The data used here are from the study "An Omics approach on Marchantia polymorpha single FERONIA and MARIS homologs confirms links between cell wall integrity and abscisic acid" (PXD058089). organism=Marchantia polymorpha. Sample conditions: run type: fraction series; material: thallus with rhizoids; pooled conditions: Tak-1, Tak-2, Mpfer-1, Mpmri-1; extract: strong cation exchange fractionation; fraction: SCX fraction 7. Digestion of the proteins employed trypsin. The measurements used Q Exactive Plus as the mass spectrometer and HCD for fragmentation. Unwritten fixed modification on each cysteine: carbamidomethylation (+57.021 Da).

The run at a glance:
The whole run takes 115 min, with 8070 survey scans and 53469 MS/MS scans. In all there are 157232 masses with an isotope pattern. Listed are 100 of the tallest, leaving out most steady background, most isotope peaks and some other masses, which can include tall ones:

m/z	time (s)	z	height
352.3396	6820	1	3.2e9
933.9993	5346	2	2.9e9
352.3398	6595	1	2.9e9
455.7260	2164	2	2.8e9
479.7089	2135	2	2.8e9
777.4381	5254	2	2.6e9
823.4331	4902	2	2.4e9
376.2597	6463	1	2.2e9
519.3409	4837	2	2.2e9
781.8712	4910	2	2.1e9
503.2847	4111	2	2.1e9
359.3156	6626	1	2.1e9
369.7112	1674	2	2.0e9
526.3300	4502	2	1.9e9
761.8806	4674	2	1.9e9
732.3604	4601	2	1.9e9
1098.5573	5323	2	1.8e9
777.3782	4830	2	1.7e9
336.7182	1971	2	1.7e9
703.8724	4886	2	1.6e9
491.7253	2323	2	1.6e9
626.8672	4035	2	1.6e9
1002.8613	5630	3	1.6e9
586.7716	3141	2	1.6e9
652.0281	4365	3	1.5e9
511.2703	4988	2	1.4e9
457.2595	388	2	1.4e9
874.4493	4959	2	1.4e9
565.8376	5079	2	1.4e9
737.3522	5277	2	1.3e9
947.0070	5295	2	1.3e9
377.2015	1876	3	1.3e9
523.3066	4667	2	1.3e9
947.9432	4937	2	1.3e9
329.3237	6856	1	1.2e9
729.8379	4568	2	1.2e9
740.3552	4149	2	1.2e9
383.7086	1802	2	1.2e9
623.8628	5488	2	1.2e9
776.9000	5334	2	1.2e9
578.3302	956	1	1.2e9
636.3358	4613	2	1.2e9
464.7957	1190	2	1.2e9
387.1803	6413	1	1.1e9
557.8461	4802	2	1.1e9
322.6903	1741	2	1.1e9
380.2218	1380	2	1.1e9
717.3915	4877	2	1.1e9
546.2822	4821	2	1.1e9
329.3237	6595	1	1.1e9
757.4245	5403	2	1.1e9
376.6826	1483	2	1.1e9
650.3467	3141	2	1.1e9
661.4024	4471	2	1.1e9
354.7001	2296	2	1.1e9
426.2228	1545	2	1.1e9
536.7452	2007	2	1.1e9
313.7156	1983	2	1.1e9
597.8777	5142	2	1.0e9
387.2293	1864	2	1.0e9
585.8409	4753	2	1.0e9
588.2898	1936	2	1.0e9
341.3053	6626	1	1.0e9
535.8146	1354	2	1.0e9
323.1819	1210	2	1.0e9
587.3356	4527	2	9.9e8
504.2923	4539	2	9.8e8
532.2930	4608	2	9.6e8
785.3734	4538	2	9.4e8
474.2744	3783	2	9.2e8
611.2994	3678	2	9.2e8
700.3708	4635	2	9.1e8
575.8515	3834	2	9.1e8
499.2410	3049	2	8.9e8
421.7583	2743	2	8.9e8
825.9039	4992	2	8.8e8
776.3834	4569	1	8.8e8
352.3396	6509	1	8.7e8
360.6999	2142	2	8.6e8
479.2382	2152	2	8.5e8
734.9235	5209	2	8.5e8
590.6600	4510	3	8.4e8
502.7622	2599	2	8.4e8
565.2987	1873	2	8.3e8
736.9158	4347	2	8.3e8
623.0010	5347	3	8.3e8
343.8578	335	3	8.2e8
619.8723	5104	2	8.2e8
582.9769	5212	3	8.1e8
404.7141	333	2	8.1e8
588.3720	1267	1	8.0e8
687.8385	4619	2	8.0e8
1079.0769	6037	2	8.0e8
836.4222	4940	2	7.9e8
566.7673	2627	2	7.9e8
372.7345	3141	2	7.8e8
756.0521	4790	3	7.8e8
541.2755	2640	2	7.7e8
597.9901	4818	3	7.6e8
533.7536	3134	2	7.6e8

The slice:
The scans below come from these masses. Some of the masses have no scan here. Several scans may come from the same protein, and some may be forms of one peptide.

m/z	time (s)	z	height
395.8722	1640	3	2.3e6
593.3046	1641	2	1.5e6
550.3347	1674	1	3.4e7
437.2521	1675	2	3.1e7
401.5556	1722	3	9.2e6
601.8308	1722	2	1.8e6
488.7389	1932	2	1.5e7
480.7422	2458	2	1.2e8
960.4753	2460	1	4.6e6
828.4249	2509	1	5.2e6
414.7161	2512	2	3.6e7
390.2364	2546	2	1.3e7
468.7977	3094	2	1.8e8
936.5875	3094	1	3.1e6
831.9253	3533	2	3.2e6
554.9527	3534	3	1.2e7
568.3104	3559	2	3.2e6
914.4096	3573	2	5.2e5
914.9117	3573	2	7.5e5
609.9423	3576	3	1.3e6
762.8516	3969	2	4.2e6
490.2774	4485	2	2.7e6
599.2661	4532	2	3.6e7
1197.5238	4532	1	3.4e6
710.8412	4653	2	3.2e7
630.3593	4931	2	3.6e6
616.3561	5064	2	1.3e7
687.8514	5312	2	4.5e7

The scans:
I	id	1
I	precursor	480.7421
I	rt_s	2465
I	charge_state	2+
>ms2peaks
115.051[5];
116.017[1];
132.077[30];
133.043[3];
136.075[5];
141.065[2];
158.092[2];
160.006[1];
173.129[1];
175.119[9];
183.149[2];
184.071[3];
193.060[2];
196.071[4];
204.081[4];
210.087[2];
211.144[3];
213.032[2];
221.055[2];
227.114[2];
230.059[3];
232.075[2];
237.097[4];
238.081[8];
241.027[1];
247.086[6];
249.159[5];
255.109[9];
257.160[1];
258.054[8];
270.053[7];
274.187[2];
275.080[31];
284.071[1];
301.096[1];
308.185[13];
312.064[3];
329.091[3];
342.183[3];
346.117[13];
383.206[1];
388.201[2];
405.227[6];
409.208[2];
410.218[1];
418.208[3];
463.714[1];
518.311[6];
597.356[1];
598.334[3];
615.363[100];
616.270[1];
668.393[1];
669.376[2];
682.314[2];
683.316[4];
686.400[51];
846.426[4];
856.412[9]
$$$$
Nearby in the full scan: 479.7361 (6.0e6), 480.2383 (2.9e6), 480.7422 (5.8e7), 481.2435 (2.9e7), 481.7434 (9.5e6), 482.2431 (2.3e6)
Likeliest peptide: NCAPLMVR
Confidence: 99%
Fragment annotation:
615.363 y5
686.400 y6
275.080 b2
346.117 b3
308.185 y5^2
175.119 y1
258.054 b2-NH3
518.311 y4
405.227 y3
247.086 a2
204.081 CA-CO internal
846.426 y7
211.144 PL internal
329.091 b3-NH3
598.334 y5-NH3
342.183 PLM internal
133.043 imm. C(cam)
274.187 y2
158.092 y1-NH3
388.201 y3-NH3
232.075 CA internal
183.149 PL-CO internal
669.376 y6-NH3
257.160 y2-NH3

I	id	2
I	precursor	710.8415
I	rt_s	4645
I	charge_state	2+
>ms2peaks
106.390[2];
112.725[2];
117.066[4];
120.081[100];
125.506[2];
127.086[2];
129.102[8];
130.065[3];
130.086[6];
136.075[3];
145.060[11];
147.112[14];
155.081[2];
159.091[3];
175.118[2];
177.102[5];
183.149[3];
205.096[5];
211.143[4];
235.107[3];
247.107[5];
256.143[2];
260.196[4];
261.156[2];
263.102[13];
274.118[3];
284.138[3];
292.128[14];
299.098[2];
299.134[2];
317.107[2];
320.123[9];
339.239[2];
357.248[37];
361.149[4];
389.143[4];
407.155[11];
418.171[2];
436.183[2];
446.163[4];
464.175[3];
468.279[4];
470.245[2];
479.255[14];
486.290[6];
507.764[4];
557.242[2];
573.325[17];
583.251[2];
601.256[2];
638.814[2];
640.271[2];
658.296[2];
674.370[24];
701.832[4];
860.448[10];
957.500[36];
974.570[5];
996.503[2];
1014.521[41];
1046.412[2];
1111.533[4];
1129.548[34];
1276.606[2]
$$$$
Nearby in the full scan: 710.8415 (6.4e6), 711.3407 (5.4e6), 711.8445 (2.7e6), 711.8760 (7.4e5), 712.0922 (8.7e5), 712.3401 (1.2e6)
Likeliest peptide: SGFDGPWTSEPLK
Confidence: 99%
Fragment annotation:
120.081 imm. F
1014.521 y9
357.248 y3
957.500 y8
1129.548 y10
674.370 y6
573.325 y5
479.255 y8^2
147.112 y1
292.128 b3
263.102 FD internal
407.155 b4
145.060 b2
860.448 y7
320.123 GFD internal
129.102 y1-H2O
130.086 y1-NH3
486.290 y4
205.096 GF internal
177.102 GF-CO internal
701.832 prec-H2O^2
446.163 b5-H2O
1111.533 y10-H2O
389.143 b4-H2O
260.196 y2
507.764 y9^2
117.066 a2
211.143 PL internal
468.279 y4-H2O
284.138 PW internal
274.118 b3-H2O
464.175 b5
235.107 FD-CO internal
183.149 PL-CO internal
159.091 imm. W
155.081 GP internal
127.086 GP-CO internal
256.143 PW-CO internal
638.814 y11^2
601.256 PWTSE internal
470.245 y8-H2O^2
1276.606 y11
1046.412 b10-H2O
996.503 y9-H2O
436.183 a5
339.239 y3-H2O

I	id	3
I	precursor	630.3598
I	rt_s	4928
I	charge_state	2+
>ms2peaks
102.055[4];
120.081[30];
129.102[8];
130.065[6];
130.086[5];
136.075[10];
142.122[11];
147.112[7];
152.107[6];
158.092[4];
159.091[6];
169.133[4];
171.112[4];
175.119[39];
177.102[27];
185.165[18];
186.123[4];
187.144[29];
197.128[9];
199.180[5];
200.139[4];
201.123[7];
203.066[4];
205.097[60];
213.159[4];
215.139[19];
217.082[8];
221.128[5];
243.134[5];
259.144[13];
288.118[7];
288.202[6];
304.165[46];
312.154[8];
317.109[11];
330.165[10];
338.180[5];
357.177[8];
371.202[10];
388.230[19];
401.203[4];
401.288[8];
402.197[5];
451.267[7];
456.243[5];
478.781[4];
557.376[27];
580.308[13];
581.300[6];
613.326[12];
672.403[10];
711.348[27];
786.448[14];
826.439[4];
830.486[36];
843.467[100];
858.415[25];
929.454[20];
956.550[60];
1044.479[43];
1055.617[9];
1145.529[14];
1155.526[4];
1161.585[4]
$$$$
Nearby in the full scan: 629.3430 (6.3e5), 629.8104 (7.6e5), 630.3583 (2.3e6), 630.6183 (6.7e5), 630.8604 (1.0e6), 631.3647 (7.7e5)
Likeliest peptide: GFVIGNDGVLLR
Confidence: 99%
Fragment annotation:
843.467 y8
205.097 b2
956.550 y9
304.165 b3
175.119 y1
120.081 imm. F
557.376 y5
177.102 a2
185.165 VI-CO internal
786.448 y7
672.403 y6
1055.617 y10
401.288 y3
288.202 y2
213.159 VI internal
826.439 y8-NH3
158.092 y1-NH3
171.112 IG internal
478.781 y9^2

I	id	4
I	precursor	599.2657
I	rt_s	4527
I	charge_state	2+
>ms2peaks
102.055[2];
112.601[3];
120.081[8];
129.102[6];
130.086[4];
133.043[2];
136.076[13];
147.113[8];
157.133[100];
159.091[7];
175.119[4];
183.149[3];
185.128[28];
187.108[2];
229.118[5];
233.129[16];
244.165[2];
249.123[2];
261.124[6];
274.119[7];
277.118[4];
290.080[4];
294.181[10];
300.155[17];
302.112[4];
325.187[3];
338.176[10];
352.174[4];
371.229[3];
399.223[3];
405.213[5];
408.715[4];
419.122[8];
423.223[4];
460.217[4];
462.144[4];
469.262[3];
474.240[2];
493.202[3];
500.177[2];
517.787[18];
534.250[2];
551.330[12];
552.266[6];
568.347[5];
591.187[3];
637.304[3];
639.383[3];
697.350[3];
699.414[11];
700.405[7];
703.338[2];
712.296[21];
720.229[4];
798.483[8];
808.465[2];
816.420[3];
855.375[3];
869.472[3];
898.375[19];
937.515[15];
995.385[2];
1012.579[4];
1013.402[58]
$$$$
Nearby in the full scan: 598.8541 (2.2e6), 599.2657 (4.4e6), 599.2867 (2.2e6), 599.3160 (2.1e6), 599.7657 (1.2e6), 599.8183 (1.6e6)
Likeliest peptide: AIDWCEEFK
Confidence: 99%
Fragment annotation:
157.133 a2
1013.402 y7
185.128 b2
712.296 y5
898.375 y6
300.155 b3
294.181 y2
419.122 CEE internal
147.113 y1
120.081 imm. F
159.091 imm. W
274.119 DW-CO internal
129.102 y1-H2O
552.266 y4
229.118 ID internal
405.213 y3-H2O
423.223 y3
130.086 y1-NH3
290.080 CE internal
277.118 EF internal
302.112 DW internal
462.144 DWC internal
591.187 DWCE internal
249.123 EF-CO internal
534.250 y4-H2O
102.055 imm. E
133.043 imm. C(cam)
995.385 y7-H2O
Another precursor seems to contribute: LADVVGVTLGPR, 2+, precursor 598.85. Ions: y1 175.119, b4 399.223, y7 699.414, y8 798.483, y10 1012.579

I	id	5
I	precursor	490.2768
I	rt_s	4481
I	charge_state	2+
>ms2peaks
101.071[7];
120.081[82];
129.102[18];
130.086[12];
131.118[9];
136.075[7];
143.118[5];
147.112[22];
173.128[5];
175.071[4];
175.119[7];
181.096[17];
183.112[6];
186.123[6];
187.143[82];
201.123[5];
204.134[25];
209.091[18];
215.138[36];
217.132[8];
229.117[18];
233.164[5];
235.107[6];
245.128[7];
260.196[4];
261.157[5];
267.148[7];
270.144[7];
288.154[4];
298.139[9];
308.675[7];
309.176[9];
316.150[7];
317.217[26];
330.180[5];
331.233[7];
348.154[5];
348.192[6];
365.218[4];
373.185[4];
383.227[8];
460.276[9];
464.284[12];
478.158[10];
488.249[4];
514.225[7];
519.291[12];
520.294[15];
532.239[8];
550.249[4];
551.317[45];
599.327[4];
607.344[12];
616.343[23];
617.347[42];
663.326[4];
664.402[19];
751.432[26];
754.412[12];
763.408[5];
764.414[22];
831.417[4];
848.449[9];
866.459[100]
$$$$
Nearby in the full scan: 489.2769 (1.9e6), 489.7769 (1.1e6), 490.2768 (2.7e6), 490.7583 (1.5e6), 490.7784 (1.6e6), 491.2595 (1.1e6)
Likeliest peptide: LN(+0.98)SISFLGK
Confidence: 99%
Fragment annotation:
866.459 y8
120.081 imm. F
551.317 y5
751.432 y7
317.217 y3
204.134 y2
147.112 y1
664.402 y6
129.102 y1-H2O
229.117 b2
464.284 y4
130.086 y1-NH3
298.139 b3-H2O
848.449 y8-H2O
316.150 b3
235.107 SF internal
348.192 ISF internal
186.123 y2-H2O
201.123 a2
261.157 FL internal
330.180 ISF-H2O internal
233.164 FL-CO internal
288.154 a3
663.326 b6

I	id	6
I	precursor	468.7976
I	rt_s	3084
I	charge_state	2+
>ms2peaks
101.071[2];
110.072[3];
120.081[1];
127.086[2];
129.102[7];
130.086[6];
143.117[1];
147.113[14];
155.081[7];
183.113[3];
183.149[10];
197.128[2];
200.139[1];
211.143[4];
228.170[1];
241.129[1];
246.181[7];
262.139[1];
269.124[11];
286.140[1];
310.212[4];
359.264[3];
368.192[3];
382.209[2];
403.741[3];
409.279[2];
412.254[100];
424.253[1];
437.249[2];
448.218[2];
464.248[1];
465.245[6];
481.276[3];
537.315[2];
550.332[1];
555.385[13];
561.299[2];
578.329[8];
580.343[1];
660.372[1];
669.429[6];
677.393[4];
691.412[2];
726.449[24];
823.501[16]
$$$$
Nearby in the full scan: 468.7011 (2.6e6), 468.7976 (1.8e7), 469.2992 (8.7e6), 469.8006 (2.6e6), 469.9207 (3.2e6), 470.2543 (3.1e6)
Likeliest peptide: LPGNPVIVK
Confidence: 99%
Fragment annotation:
412.254 y8^2
726.449 y7
823.501 y8
147.113 y1
555.385 y5
269.124 PGN internal
183.149 a2
578.329 b6
129.102 y1-H2O
246.181 y2
155.081 PG internal
669.429 y6
130.086 y1-NH3
465.245 PGNPV internal
211.143 b2
310.212 PVI internal
359.264 y3
403.741 y8-NH3^2
368.192 GNPV internal
561.299 b6-NH3
382.209 b4
197.128 PV internal
127.086 PG-CO internal
409.279 PVIV internal
691.412 b7
228.170 y2-H2O
550.332 a6
424.253 NPVI internal

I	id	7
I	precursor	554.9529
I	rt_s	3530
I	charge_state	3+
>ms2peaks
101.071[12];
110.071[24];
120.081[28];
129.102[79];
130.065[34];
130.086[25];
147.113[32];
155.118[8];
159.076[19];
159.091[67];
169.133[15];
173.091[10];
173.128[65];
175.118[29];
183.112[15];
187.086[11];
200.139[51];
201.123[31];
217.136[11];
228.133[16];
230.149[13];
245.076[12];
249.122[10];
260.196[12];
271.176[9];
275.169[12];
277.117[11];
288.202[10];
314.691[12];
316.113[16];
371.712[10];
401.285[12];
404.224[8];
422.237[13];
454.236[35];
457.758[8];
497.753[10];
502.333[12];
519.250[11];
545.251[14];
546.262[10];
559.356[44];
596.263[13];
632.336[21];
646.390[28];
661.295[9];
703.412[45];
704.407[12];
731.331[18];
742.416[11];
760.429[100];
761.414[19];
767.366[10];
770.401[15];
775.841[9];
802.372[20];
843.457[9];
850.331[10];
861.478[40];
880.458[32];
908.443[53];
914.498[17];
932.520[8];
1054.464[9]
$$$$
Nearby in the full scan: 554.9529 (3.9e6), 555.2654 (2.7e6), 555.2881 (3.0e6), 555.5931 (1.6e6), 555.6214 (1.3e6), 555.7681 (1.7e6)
Likeliest peptide: TKDEAWATGGSGTLLR
Confidence: 99%
Fragment annotation:
760.429 y8
159.091 imm. W
703.412 y7
559.356 y5
861.478 y9
175.118 y1
646.390 y6
802.372 b7
159.076 TG internal
731.331 b6
914.498 y10-H2O
316.113 DEA internal
545.251 b5
230.149 b2
422.237 y9-H2O^2
314.691 y6-H2O^2
502.333 y4
245.076 DE internal
401.285 y3
742.416 y8-H2O
371.712 y8-H2O^2
173.091 b3^2
288.202 y2
271.176 y2-NH3
932.520 y10
457.758 y10-H2O^2

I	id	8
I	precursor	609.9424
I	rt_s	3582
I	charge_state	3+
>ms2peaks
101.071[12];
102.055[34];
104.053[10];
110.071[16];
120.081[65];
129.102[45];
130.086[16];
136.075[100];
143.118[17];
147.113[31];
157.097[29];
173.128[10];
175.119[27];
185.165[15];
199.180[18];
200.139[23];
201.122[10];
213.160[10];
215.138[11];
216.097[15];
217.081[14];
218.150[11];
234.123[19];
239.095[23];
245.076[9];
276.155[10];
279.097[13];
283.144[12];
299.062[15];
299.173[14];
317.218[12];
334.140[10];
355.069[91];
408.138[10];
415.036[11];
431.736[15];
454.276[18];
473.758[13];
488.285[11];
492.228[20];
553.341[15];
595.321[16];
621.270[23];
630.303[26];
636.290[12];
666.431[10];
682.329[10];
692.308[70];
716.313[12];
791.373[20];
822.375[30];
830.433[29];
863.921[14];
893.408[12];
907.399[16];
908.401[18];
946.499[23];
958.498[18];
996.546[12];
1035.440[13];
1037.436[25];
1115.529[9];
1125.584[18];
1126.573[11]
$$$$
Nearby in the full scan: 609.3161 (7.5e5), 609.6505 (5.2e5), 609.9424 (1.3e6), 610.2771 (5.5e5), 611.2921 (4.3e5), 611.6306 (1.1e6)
Likeliest peptide: SKAEDVYDEVAESEEK
Confidence: 99%
Fragment annotation:
136.075 imm. Y
692.308 y6
129.102 y1-H2O
102.055 imm. E
147.113 y1
630.303 b6
1037.436 b9
621.270 y5
492.228 y4
791.373 y7
908.401 b8
130.086 y1-NH3
1035.440 y9
276.155 y2
408.138 YDE internal

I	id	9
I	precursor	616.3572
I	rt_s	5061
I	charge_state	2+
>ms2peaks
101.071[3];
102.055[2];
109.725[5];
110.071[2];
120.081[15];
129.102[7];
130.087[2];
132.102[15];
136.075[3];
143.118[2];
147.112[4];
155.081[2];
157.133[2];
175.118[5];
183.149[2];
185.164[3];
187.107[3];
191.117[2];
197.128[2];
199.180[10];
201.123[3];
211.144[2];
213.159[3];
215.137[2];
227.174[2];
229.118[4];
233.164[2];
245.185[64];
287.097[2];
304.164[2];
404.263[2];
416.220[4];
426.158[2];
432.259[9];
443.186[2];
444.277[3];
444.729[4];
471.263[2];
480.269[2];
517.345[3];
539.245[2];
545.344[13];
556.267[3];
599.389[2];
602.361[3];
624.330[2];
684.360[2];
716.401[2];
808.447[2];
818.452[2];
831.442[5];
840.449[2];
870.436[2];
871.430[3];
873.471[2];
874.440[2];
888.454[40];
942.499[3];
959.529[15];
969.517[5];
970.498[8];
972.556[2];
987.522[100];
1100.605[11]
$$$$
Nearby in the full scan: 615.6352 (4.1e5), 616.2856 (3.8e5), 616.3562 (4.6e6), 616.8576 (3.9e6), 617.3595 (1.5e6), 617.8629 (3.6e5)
Likeliest peptide: KGFVIGNDGVLL
Confidence: 99%
Fragment annotation:
987.522 b10
245.185 y2
888.454 b9
959.529 a10
120.081 imm. F
132.102 y1
545.344 b5
1100.605 b11
432.259 b4
970.498 b10-NH3
969.517 b10-H2O
444.729 b9^2
416.220 b8^2
213.159 VI internal
871.430 b9-NH3
185.164 VI-CO internal
602.361 b6
517.345 a5
227.174 y2-H2O
404.263 a4
304.164 GFV internal
870.436 b9-H2O
287.097 GND internal
716.401 b7

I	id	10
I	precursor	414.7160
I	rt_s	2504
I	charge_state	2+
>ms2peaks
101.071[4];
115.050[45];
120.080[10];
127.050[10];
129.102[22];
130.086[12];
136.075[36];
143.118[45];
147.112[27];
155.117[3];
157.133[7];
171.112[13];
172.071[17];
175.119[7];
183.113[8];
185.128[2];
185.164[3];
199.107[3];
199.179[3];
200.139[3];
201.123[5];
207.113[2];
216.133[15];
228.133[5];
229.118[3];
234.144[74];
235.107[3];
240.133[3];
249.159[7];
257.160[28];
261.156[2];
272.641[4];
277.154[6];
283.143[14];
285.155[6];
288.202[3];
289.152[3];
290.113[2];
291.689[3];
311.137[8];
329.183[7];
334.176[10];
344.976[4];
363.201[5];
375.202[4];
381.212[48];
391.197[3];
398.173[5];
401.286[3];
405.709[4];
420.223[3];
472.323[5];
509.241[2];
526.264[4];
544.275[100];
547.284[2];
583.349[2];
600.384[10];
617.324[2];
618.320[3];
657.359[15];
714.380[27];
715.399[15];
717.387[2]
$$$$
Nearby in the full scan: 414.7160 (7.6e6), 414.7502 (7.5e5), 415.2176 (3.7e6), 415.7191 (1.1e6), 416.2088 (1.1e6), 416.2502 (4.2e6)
Likeliest peptide: GGGLYFSK
Confidence: 99%
Fragment annotation:
544.275 y4
234.144 y2
381.212 y3
115.050 b2
143.118 GL-CO internal
136.075 imm. Y
257.160 a4
147.112 y1
714.380 y6
129.102 y1-H2O
172.071 b3
657.359 y5
216.133 y2-H2O
283.143 YF-CO internal
171.112 GL internal
130.086 y1-NH3
334.176 GLY internal
120.080 imm. F
311.137 YF internal
249.159 LY-CO internal
329.183 y5^2
285.155 b4
277.154 LY internal
228.133 GGL internal
363.201 y3-H2O
398.173 YFS internal
272.641 y4^2
526.264 y4-H2O
405.709 prec-H2O^2
391.197 GGLY internal
235.107 FS internal
207.113 FS-CO internal

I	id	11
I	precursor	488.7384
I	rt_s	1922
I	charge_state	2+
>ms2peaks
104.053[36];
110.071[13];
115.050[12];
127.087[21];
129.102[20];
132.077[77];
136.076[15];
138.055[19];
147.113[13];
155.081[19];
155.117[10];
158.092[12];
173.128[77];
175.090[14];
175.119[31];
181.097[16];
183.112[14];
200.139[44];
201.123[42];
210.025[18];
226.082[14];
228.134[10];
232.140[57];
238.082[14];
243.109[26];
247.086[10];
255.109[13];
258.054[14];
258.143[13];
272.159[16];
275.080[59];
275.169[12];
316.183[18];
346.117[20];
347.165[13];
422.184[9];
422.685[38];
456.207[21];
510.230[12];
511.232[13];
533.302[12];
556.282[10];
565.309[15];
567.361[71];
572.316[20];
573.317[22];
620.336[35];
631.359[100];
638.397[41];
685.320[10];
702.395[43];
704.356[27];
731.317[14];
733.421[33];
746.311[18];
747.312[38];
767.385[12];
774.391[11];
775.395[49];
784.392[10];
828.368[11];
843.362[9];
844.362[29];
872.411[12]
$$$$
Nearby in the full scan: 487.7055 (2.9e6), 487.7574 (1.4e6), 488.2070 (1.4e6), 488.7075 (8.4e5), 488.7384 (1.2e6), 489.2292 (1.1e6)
Compared with scan 1, this peptide measures about 15.99 Da heavier. The peaks in common include that scan's b2, b3 and y1. Moved by the same mass, divided by the ion's charge: that scan's y5 to 631.359, y5^2 to 316.183, y6 to 702.395.
Likeliest peptide: NCAPLM(+15.99)VR
Confidence: 90%
Fragment annotation:
631.359 y5
567.361 y5-CH4SO
275.080 b2
702.395 y6
638.397 y6-CH4SO
104.053 imm. M
175.119 y1
346.117 b3
316.183 y5^2
258.054 b2-NH3
158.092 y1-NH3
247.086 a2

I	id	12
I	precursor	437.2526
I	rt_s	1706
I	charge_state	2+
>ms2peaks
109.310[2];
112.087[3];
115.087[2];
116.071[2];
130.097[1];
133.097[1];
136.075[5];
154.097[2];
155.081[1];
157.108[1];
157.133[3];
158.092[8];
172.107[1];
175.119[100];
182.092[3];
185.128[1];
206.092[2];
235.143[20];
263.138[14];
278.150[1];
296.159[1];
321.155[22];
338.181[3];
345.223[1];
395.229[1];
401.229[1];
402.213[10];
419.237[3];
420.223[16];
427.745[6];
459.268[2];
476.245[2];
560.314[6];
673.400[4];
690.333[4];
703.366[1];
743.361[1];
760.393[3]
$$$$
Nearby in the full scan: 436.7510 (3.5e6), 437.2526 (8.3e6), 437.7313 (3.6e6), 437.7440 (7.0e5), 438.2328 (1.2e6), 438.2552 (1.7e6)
Likeliest peptide: no confident match

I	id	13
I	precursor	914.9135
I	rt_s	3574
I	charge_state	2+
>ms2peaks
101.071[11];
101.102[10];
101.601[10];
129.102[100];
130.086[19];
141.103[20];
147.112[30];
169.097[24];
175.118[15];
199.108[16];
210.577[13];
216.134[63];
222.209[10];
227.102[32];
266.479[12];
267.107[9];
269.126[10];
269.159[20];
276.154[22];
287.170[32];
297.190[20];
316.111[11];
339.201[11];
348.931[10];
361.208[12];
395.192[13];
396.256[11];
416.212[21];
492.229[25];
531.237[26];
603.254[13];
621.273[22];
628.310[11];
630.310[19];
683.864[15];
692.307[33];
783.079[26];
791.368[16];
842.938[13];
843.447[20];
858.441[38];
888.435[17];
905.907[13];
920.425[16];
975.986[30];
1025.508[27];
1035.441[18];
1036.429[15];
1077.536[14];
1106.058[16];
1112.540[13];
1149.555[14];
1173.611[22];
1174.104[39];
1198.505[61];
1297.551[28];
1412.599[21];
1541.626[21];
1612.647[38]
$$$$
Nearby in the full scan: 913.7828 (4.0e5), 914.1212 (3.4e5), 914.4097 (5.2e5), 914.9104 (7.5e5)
Likeliest peptide: SKAEDVYDEVAESEEK selected as M+1
Confidence: 99%
Fragment annotation:
129.102 y1-H2O
216.134 b2
1198.505 y10
692.307 y6
287.170 b3
147.112 y1
531.237 b5
492.229 y4
621.273 y5
276.154 y2
416.212 b4
1541.626 y13
1412.599 y12
269.159 b3-H2O
630.310 b6
130.086 y1-NH3
1035.441 y9
791.368 y7
199.108 b2-NH3
920.425 y8
603.254 y5-H2O
316.111 AED internal

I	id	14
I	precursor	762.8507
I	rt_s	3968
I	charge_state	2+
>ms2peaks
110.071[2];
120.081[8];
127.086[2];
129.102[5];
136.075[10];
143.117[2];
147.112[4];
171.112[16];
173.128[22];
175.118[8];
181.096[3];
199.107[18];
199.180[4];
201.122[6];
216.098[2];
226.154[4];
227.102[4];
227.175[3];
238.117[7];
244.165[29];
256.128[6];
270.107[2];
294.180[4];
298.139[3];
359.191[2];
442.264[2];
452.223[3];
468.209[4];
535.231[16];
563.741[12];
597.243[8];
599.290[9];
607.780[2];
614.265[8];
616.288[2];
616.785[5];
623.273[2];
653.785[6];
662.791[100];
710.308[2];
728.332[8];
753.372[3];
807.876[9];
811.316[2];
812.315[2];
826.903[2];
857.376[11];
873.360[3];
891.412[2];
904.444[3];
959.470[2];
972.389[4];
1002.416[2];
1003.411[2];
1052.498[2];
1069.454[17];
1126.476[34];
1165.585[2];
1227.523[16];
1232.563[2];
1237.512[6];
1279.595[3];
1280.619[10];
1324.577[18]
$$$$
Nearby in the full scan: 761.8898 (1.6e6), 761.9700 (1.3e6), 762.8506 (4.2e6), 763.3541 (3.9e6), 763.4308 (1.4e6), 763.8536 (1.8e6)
Likeliest peptide: SIPTGPDEEFNYR
Confidence: 99%
Fragment annotation:
662.791 y11^2
1126.476 y9
173.128 a2
1324.577 y11
199.107 PT internal
1069.454 y8
1227.523 y10
171.112 PT-CO internal
535.231 y8^2
563.741 y9^2
857.376 y6
136.075 imm. Y
599.290 y4
614.265 y10^2
120.081 imm. F
175.118 y1
728.332 y5
238.117 PTG-H2O internal
653.785 y11-H2O^2
201.122 b2
256.128 PTG internal
468.209 PTGPD internal
452.223 y3
181.096 PT-H2O internal
270.107 GPD internal

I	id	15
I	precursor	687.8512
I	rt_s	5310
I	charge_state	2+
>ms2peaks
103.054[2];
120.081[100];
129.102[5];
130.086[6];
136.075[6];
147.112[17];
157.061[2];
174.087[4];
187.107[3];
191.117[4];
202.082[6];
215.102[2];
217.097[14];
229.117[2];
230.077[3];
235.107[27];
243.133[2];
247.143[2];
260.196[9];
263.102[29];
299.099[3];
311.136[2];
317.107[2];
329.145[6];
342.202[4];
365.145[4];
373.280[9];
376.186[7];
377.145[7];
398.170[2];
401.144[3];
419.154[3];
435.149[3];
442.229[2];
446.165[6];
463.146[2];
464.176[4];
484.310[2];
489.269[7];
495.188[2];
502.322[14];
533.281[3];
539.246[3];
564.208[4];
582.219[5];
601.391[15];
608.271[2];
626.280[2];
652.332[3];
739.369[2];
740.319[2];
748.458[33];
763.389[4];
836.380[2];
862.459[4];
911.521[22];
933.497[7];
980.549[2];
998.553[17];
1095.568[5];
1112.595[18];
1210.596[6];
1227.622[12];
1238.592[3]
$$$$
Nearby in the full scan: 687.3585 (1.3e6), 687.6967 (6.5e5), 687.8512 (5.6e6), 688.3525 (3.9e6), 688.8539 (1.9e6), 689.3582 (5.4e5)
Likeliest peptide: FDNSYFVELIK
Confidence: 99%
Fragment annotation:
120.081 imm. F
748.458 y6
263.102 b2
235.107 a2
911.521 y7
1112.595 y9
147.112 y1
998.553 y8
601.391 y5
502.322 y4
1227.622 y10
373.280 y3
260.196 y2
489.269 FVEL internal
377.145 b3
376.186 FVE internal
202.082 NS internal
130.086 y1-NH3
136.075 imm. Y
446.165 b4-H2O
1095.568 y9-NH3
129.102 y1-H2O
342.202 VEL internal
365.145 NSY internal
174.087 NS-CO internal
464.176 b4
230.077 DN internal
299.099 DNS-H2O internal
539.246 YFVE internal
247.143 FV internal
243.133 EL internal
484.310 y4-H2O
311.136 YF internal
229.117 VE internal
980.549 y8-H2O
317.107 DNS internal
398.170 SYF internal

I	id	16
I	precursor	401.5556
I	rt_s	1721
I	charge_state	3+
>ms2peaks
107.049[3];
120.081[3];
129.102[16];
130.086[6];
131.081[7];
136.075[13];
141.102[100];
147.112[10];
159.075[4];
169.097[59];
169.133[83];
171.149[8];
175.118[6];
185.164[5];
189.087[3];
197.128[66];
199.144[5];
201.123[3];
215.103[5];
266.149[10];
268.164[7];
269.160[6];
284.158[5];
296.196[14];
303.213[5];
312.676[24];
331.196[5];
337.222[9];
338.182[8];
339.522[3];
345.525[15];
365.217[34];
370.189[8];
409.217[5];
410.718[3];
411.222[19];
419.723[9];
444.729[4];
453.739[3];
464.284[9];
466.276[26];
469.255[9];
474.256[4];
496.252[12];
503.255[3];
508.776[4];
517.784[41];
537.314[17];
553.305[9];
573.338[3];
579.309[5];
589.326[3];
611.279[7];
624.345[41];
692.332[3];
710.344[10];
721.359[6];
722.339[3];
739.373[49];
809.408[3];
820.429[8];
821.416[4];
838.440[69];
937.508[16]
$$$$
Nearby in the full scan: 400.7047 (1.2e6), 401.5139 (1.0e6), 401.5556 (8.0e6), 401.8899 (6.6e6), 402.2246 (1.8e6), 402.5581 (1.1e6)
Likeliest peptide: PAPVVDSAYRK
Confidence: 99%
Fragment annotation:
141.102 a2
169.133 PV-CO internal
838.440 y7
197.128 PV internal
169.097 b2
739.373 y6
624.345 y5
517.784 y9^2
365.217 b4
466.276 y3
312.676 y5^2
411.222 PVVD internal
537.314 y4
129.102 y1-H2O
937.508 y8
345.525 y9^3
296.196 PVV internal
136.075 imm. Y
266.149 b3
147.112 y1
469.255 y8^2
553.305 y10^2
419.723 y7^2
337.222 a4
464.284 b5
820.429 y7-H2O
370.189 y6^2
171.149 VV-CO internal
268.164 APV internal
131.081 SA-CO internal
721.359 y6-H2O
269.160 y4^2
130.086 y1-NH3
579.309 b6
215.103 VD internal
199.144 VV internal
303.213 y2
159.075 SA internal
821.416 y7-NH3
508.776 y9-H2O^2
722.339 y6-NH3
410.718 y7-H2O^2

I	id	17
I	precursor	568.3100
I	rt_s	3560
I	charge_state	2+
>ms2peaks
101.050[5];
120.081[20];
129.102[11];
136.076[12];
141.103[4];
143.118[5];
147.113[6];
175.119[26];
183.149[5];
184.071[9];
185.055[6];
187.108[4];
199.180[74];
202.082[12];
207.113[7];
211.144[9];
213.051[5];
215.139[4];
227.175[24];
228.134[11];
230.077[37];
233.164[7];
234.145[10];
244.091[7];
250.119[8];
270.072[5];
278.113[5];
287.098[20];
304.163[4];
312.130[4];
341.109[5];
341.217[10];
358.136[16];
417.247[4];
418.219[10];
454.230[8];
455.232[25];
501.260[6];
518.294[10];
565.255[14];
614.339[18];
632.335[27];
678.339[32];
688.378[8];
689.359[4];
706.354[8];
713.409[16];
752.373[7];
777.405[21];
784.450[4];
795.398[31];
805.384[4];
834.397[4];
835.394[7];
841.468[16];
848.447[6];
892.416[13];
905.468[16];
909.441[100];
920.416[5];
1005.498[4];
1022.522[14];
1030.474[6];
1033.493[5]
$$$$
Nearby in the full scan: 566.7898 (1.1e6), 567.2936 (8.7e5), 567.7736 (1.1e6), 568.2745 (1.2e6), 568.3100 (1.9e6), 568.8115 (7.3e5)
Likeliest peptide: LLNYNTLER
Confidence: 99%
Fragment annotation:
909.441 y7
199.180 a2
795.398 y6
632.335 y5
175.119 y1
455.232 y7^2
227.175 b2
1022.522 y8
892.416 y7-NH3
136.076 imm. Y
228.134 LN internal
518.294 y4
341.217 b3
250.119 NY-CO internal
501.260 y4-NH3
278.113 NY internal
1005.498 y8-NH3
215.139 TL internal
417.247 y3
304.163 y2

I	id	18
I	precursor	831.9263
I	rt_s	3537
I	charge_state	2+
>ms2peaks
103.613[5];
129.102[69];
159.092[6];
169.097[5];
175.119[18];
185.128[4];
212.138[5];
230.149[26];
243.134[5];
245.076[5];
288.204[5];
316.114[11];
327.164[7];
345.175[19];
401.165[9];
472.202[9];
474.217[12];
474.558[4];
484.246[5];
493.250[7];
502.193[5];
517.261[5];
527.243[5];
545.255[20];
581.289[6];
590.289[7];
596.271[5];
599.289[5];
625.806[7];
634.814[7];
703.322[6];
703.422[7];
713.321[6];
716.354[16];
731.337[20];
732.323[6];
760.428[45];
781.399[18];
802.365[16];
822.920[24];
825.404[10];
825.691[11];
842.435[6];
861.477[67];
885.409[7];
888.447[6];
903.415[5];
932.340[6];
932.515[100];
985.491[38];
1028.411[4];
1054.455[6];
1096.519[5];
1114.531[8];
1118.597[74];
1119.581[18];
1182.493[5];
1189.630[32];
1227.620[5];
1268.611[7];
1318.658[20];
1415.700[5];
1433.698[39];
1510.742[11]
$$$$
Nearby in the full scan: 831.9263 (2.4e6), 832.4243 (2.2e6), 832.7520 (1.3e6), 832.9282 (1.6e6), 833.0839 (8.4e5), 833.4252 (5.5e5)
Same neutral mass as scan 7, in a different charge state and at about the same time. Recurring here: scan 7's b5, b6, b7, y1, y2, y8, y9 and y10.
Likeliest peptide: TKDEAWATGGSGTLLR
Confidence: 99%
Fragment annotation:
932.515 y10
1118.597 y11
861.477 y9
760.428 y8
1433.698 y14
1189.630 y12
230.149 b2
822.920 prec-H2O^2
545.255 b5
731.337 b6
1318.658 y13
345.175 b3
781.399 y15^2
175.119 y1
802.365 b7
474.217 b4
316.114 DEA internal
472.202 b9-NH3^2
327.164 b3-H2O
885.409 b8-H2O
713.321 b6-H2O
159.092 imm. W
212.138 b2-H2O
288.204 y2
903.415 b8
502.193 DEAW internal
245.076 DE internal
527.243 b5-H2O
1415.700 y14-H2O
517.261 a5

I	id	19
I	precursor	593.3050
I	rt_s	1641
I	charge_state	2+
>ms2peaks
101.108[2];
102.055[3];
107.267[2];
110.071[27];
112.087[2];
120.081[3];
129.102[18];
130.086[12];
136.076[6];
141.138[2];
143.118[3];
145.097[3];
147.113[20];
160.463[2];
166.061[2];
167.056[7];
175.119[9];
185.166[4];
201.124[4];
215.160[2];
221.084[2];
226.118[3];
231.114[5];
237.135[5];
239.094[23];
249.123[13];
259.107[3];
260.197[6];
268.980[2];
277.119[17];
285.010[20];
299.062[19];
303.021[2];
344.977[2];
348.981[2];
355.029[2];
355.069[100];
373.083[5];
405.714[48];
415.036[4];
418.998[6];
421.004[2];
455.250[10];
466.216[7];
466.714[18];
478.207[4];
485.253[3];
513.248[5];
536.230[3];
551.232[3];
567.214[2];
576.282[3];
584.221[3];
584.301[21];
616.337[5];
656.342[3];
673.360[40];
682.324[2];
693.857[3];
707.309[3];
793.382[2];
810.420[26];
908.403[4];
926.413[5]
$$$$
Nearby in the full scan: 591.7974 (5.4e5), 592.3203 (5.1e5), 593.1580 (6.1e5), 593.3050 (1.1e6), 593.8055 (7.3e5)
Likeliest peptide: EFVHGANNGLK
Confidence: 99%
Fragment annotation:
405.714 y8^2
673.360 y7
110.071 imm. H
810.420 y8
584.301 prec-H2O^2
147.113 y1
129.102 y1-H2O
277.119 b2
249.123 a2
130.086 y1-NH3
455.250 y9^2
260.197 y2
926.413 b9
616.337 y6
513.248 b4
237.135 VH internal
908.403 b9-H2O
259.107 b2-H2O
120.081 imm. F
102.055 a1
656.342 y7-NH3
485.253 a4
793.382 y8-NH3
101.108 imm. K

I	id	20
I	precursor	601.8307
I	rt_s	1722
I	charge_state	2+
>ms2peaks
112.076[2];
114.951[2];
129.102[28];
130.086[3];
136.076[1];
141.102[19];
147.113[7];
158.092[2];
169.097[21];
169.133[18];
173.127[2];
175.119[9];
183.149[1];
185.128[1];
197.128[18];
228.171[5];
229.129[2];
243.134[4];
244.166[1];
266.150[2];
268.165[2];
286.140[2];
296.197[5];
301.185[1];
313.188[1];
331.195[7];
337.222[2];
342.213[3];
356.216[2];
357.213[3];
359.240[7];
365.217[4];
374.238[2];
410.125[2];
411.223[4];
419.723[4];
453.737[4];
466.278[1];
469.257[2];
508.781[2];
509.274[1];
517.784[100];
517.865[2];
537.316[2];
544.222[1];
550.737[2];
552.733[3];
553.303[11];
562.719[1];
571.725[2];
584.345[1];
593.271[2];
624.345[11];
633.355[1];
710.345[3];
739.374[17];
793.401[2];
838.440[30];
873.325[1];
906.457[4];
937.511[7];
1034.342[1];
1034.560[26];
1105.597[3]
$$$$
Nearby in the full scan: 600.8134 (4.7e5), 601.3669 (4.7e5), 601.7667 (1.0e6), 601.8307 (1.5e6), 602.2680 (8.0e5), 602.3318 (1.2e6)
Same neutral mass as scan 16, in a different charge state and at about the same time. Recurring here: scan 16's y5, y6, y7, y7^2, y8, y8^2, y9^2 and y10^2.
Likeliest peptide: PAPVVDSAYRK
Confidence: 99%
Fragment annotation:
517.784 y9^2
838.440 y7
129.102 y1-H2O
1034.560 y9
169.097 b2
141.102 a2
169.133 PV-CO internal
197.128 PV internal
739.374 y6
553.303 y10^2
624.345 y5
937.511 y8
147.113 y1
296.197 PVV internal
365.217 b4
411.223 PVVD internal
419.723 y7^2
1105.597 y10
130.086 y1-NH3
508.781 y9-H2O^2
337.222 a4
266.150 b3
537.316 y4
268.165 APV internal
469.257 y8^2
509.274 y9-NH3^2
136.076 imm. Y
466.278 y3

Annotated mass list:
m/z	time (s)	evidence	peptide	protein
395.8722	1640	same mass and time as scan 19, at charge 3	EFVHGANNGLK	L-ascorbate peroxidase (A0A176WKK7)
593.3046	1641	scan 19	EFVHGANNGLK	L-ascorbate peroxidase (A0A176WKK7)
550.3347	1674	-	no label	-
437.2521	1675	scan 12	no label	-
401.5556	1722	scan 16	PAPVVDSAYRK	L-ascorbate peroxidase (A0A176WKK7)
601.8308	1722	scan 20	PAPVVDSAYRK	L-ascorbate peroxidase (A0A176WKK7)
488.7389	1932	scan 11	NCAPLM(+15.99)VR	L-ascorbate peroxidase (A0A176WKK7)
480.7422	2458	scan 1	NCAPLMVR	L-ascorbate peroxidase (A0A176WKK7)
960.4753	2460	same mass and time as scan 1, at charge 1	NCAPLMVR	L-ascorbate peroxidase (A0A176WKK7)
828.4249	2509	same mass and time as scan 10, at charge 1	GGGLYFSK	Photosynthesis system II assembly factor Ycf48/Hcf136-like domain-containing protein (A0A176WI58)
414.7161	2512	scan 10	GGGLYFSK	Photosynthesis system II assembly factor Ycf48/Hcf136-like domain-containing protein (A0A176WI58)
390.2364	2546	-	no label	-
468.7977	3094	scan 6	LPGNPVIVK	Photosynthesis system II assembly factor Ycf48/Hcf136-like domain-containing protein (A0A176WI58)
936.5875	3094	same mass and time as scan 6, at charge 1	LPGNPVIVK	Photosynthesis system II assembly factor Ycf48/Hcf136-like domain-containing protein (A0A176WI58)
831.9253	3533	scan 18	TKDEAWATGGSGTLLR	Photosynthesis system II assembly factor Ycf48/Hcf136-like domain-containing protein (A0A176WI58)
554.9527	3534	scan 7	TKDEAWATGGSGTLLR	Photosynthesis system II assembly factor Ycf48/Hcf136-like domain-containing protein (A0A176WI58)
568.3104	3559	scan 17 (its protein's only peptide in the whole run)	LLNYNTLER	DNA-directed RNA polymerases I, II, and III subunit RPABC5 (A0AAF6BAK6) (rests on one peptide)
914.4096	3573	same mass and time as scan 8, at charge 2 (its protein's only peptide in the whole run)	SKAEDVYDEVAESEEK	Methyltransferase (A0A176WJV7) (rests on one peptide)
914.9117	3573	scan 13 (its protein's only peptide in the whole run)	SKAEDVYDEVAESEEK selected as M+1	Methyltransferase (A0A176WJV7) (rests on one peptide)
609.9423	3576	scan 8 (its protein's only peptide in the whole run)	SKAEDVYDEVAESEEK	Methyltransferase (A0A176WJV7) (rests on one peptide)
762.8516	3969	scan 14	SIPTGPDEEFNYR	Photosynthesis system II assembly factor Ycf48/Hcf136-like domain-containing protein (A0A176WI58)
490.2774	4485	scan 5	LN(+0.98)SISFLGK	Photosynthesis system II assembly factor Ycf48/Hcf136-like domain-containing protein (A0A176WI58)
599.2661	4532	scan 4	AIDWCEEFK	L-ascorbate peroxidase (A0A176WKK7)
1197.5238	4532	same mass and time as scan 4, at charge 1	AIDWCEEFK	L-ascorbate peroxidase (A0A176WKK7)
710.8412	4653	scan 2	SGFDGPWTSEPLK	L-ascorbate peroxidase (A0A176WKK7)
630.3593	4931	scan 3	GFVIGNDGVLLR	Photosynthesis system II assembly factor Ycf48/Hcf136-like domain-containing protein (A0A176WI58)
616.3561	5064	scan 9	KGFVIGNDGVLL	Photosynthesis system II assembly factor Ycf48/Hcf136-like domain-containing protein (A0A176WI58)
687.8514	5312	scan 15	FDNSYFVELIK	L-ascorbate peroxidase (A0A176WKK7)

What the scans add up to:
- Scans 1, 2, 4, 11, 15, 16, 19 and 20: 6 peptides of L-ascorbate peroxidase (AXG93_4773s1240, A0A176WKK7). These scans cover residues 76-86, 103-110, 137-147, 149-157 and 244-267 of its 369 residues.
- Scans 3, 5, 6, 7, 9, 10, 14 and 18: 7 peptides of Photosynthesis system II assembly factor Ycf48/Hcf136-like domain-containing protein (AXG93_2278s1110, A0A176WI58). These scans cover residues 167-188, 218-226, 341-348, 375-390 and 421-433 of its 436 residues.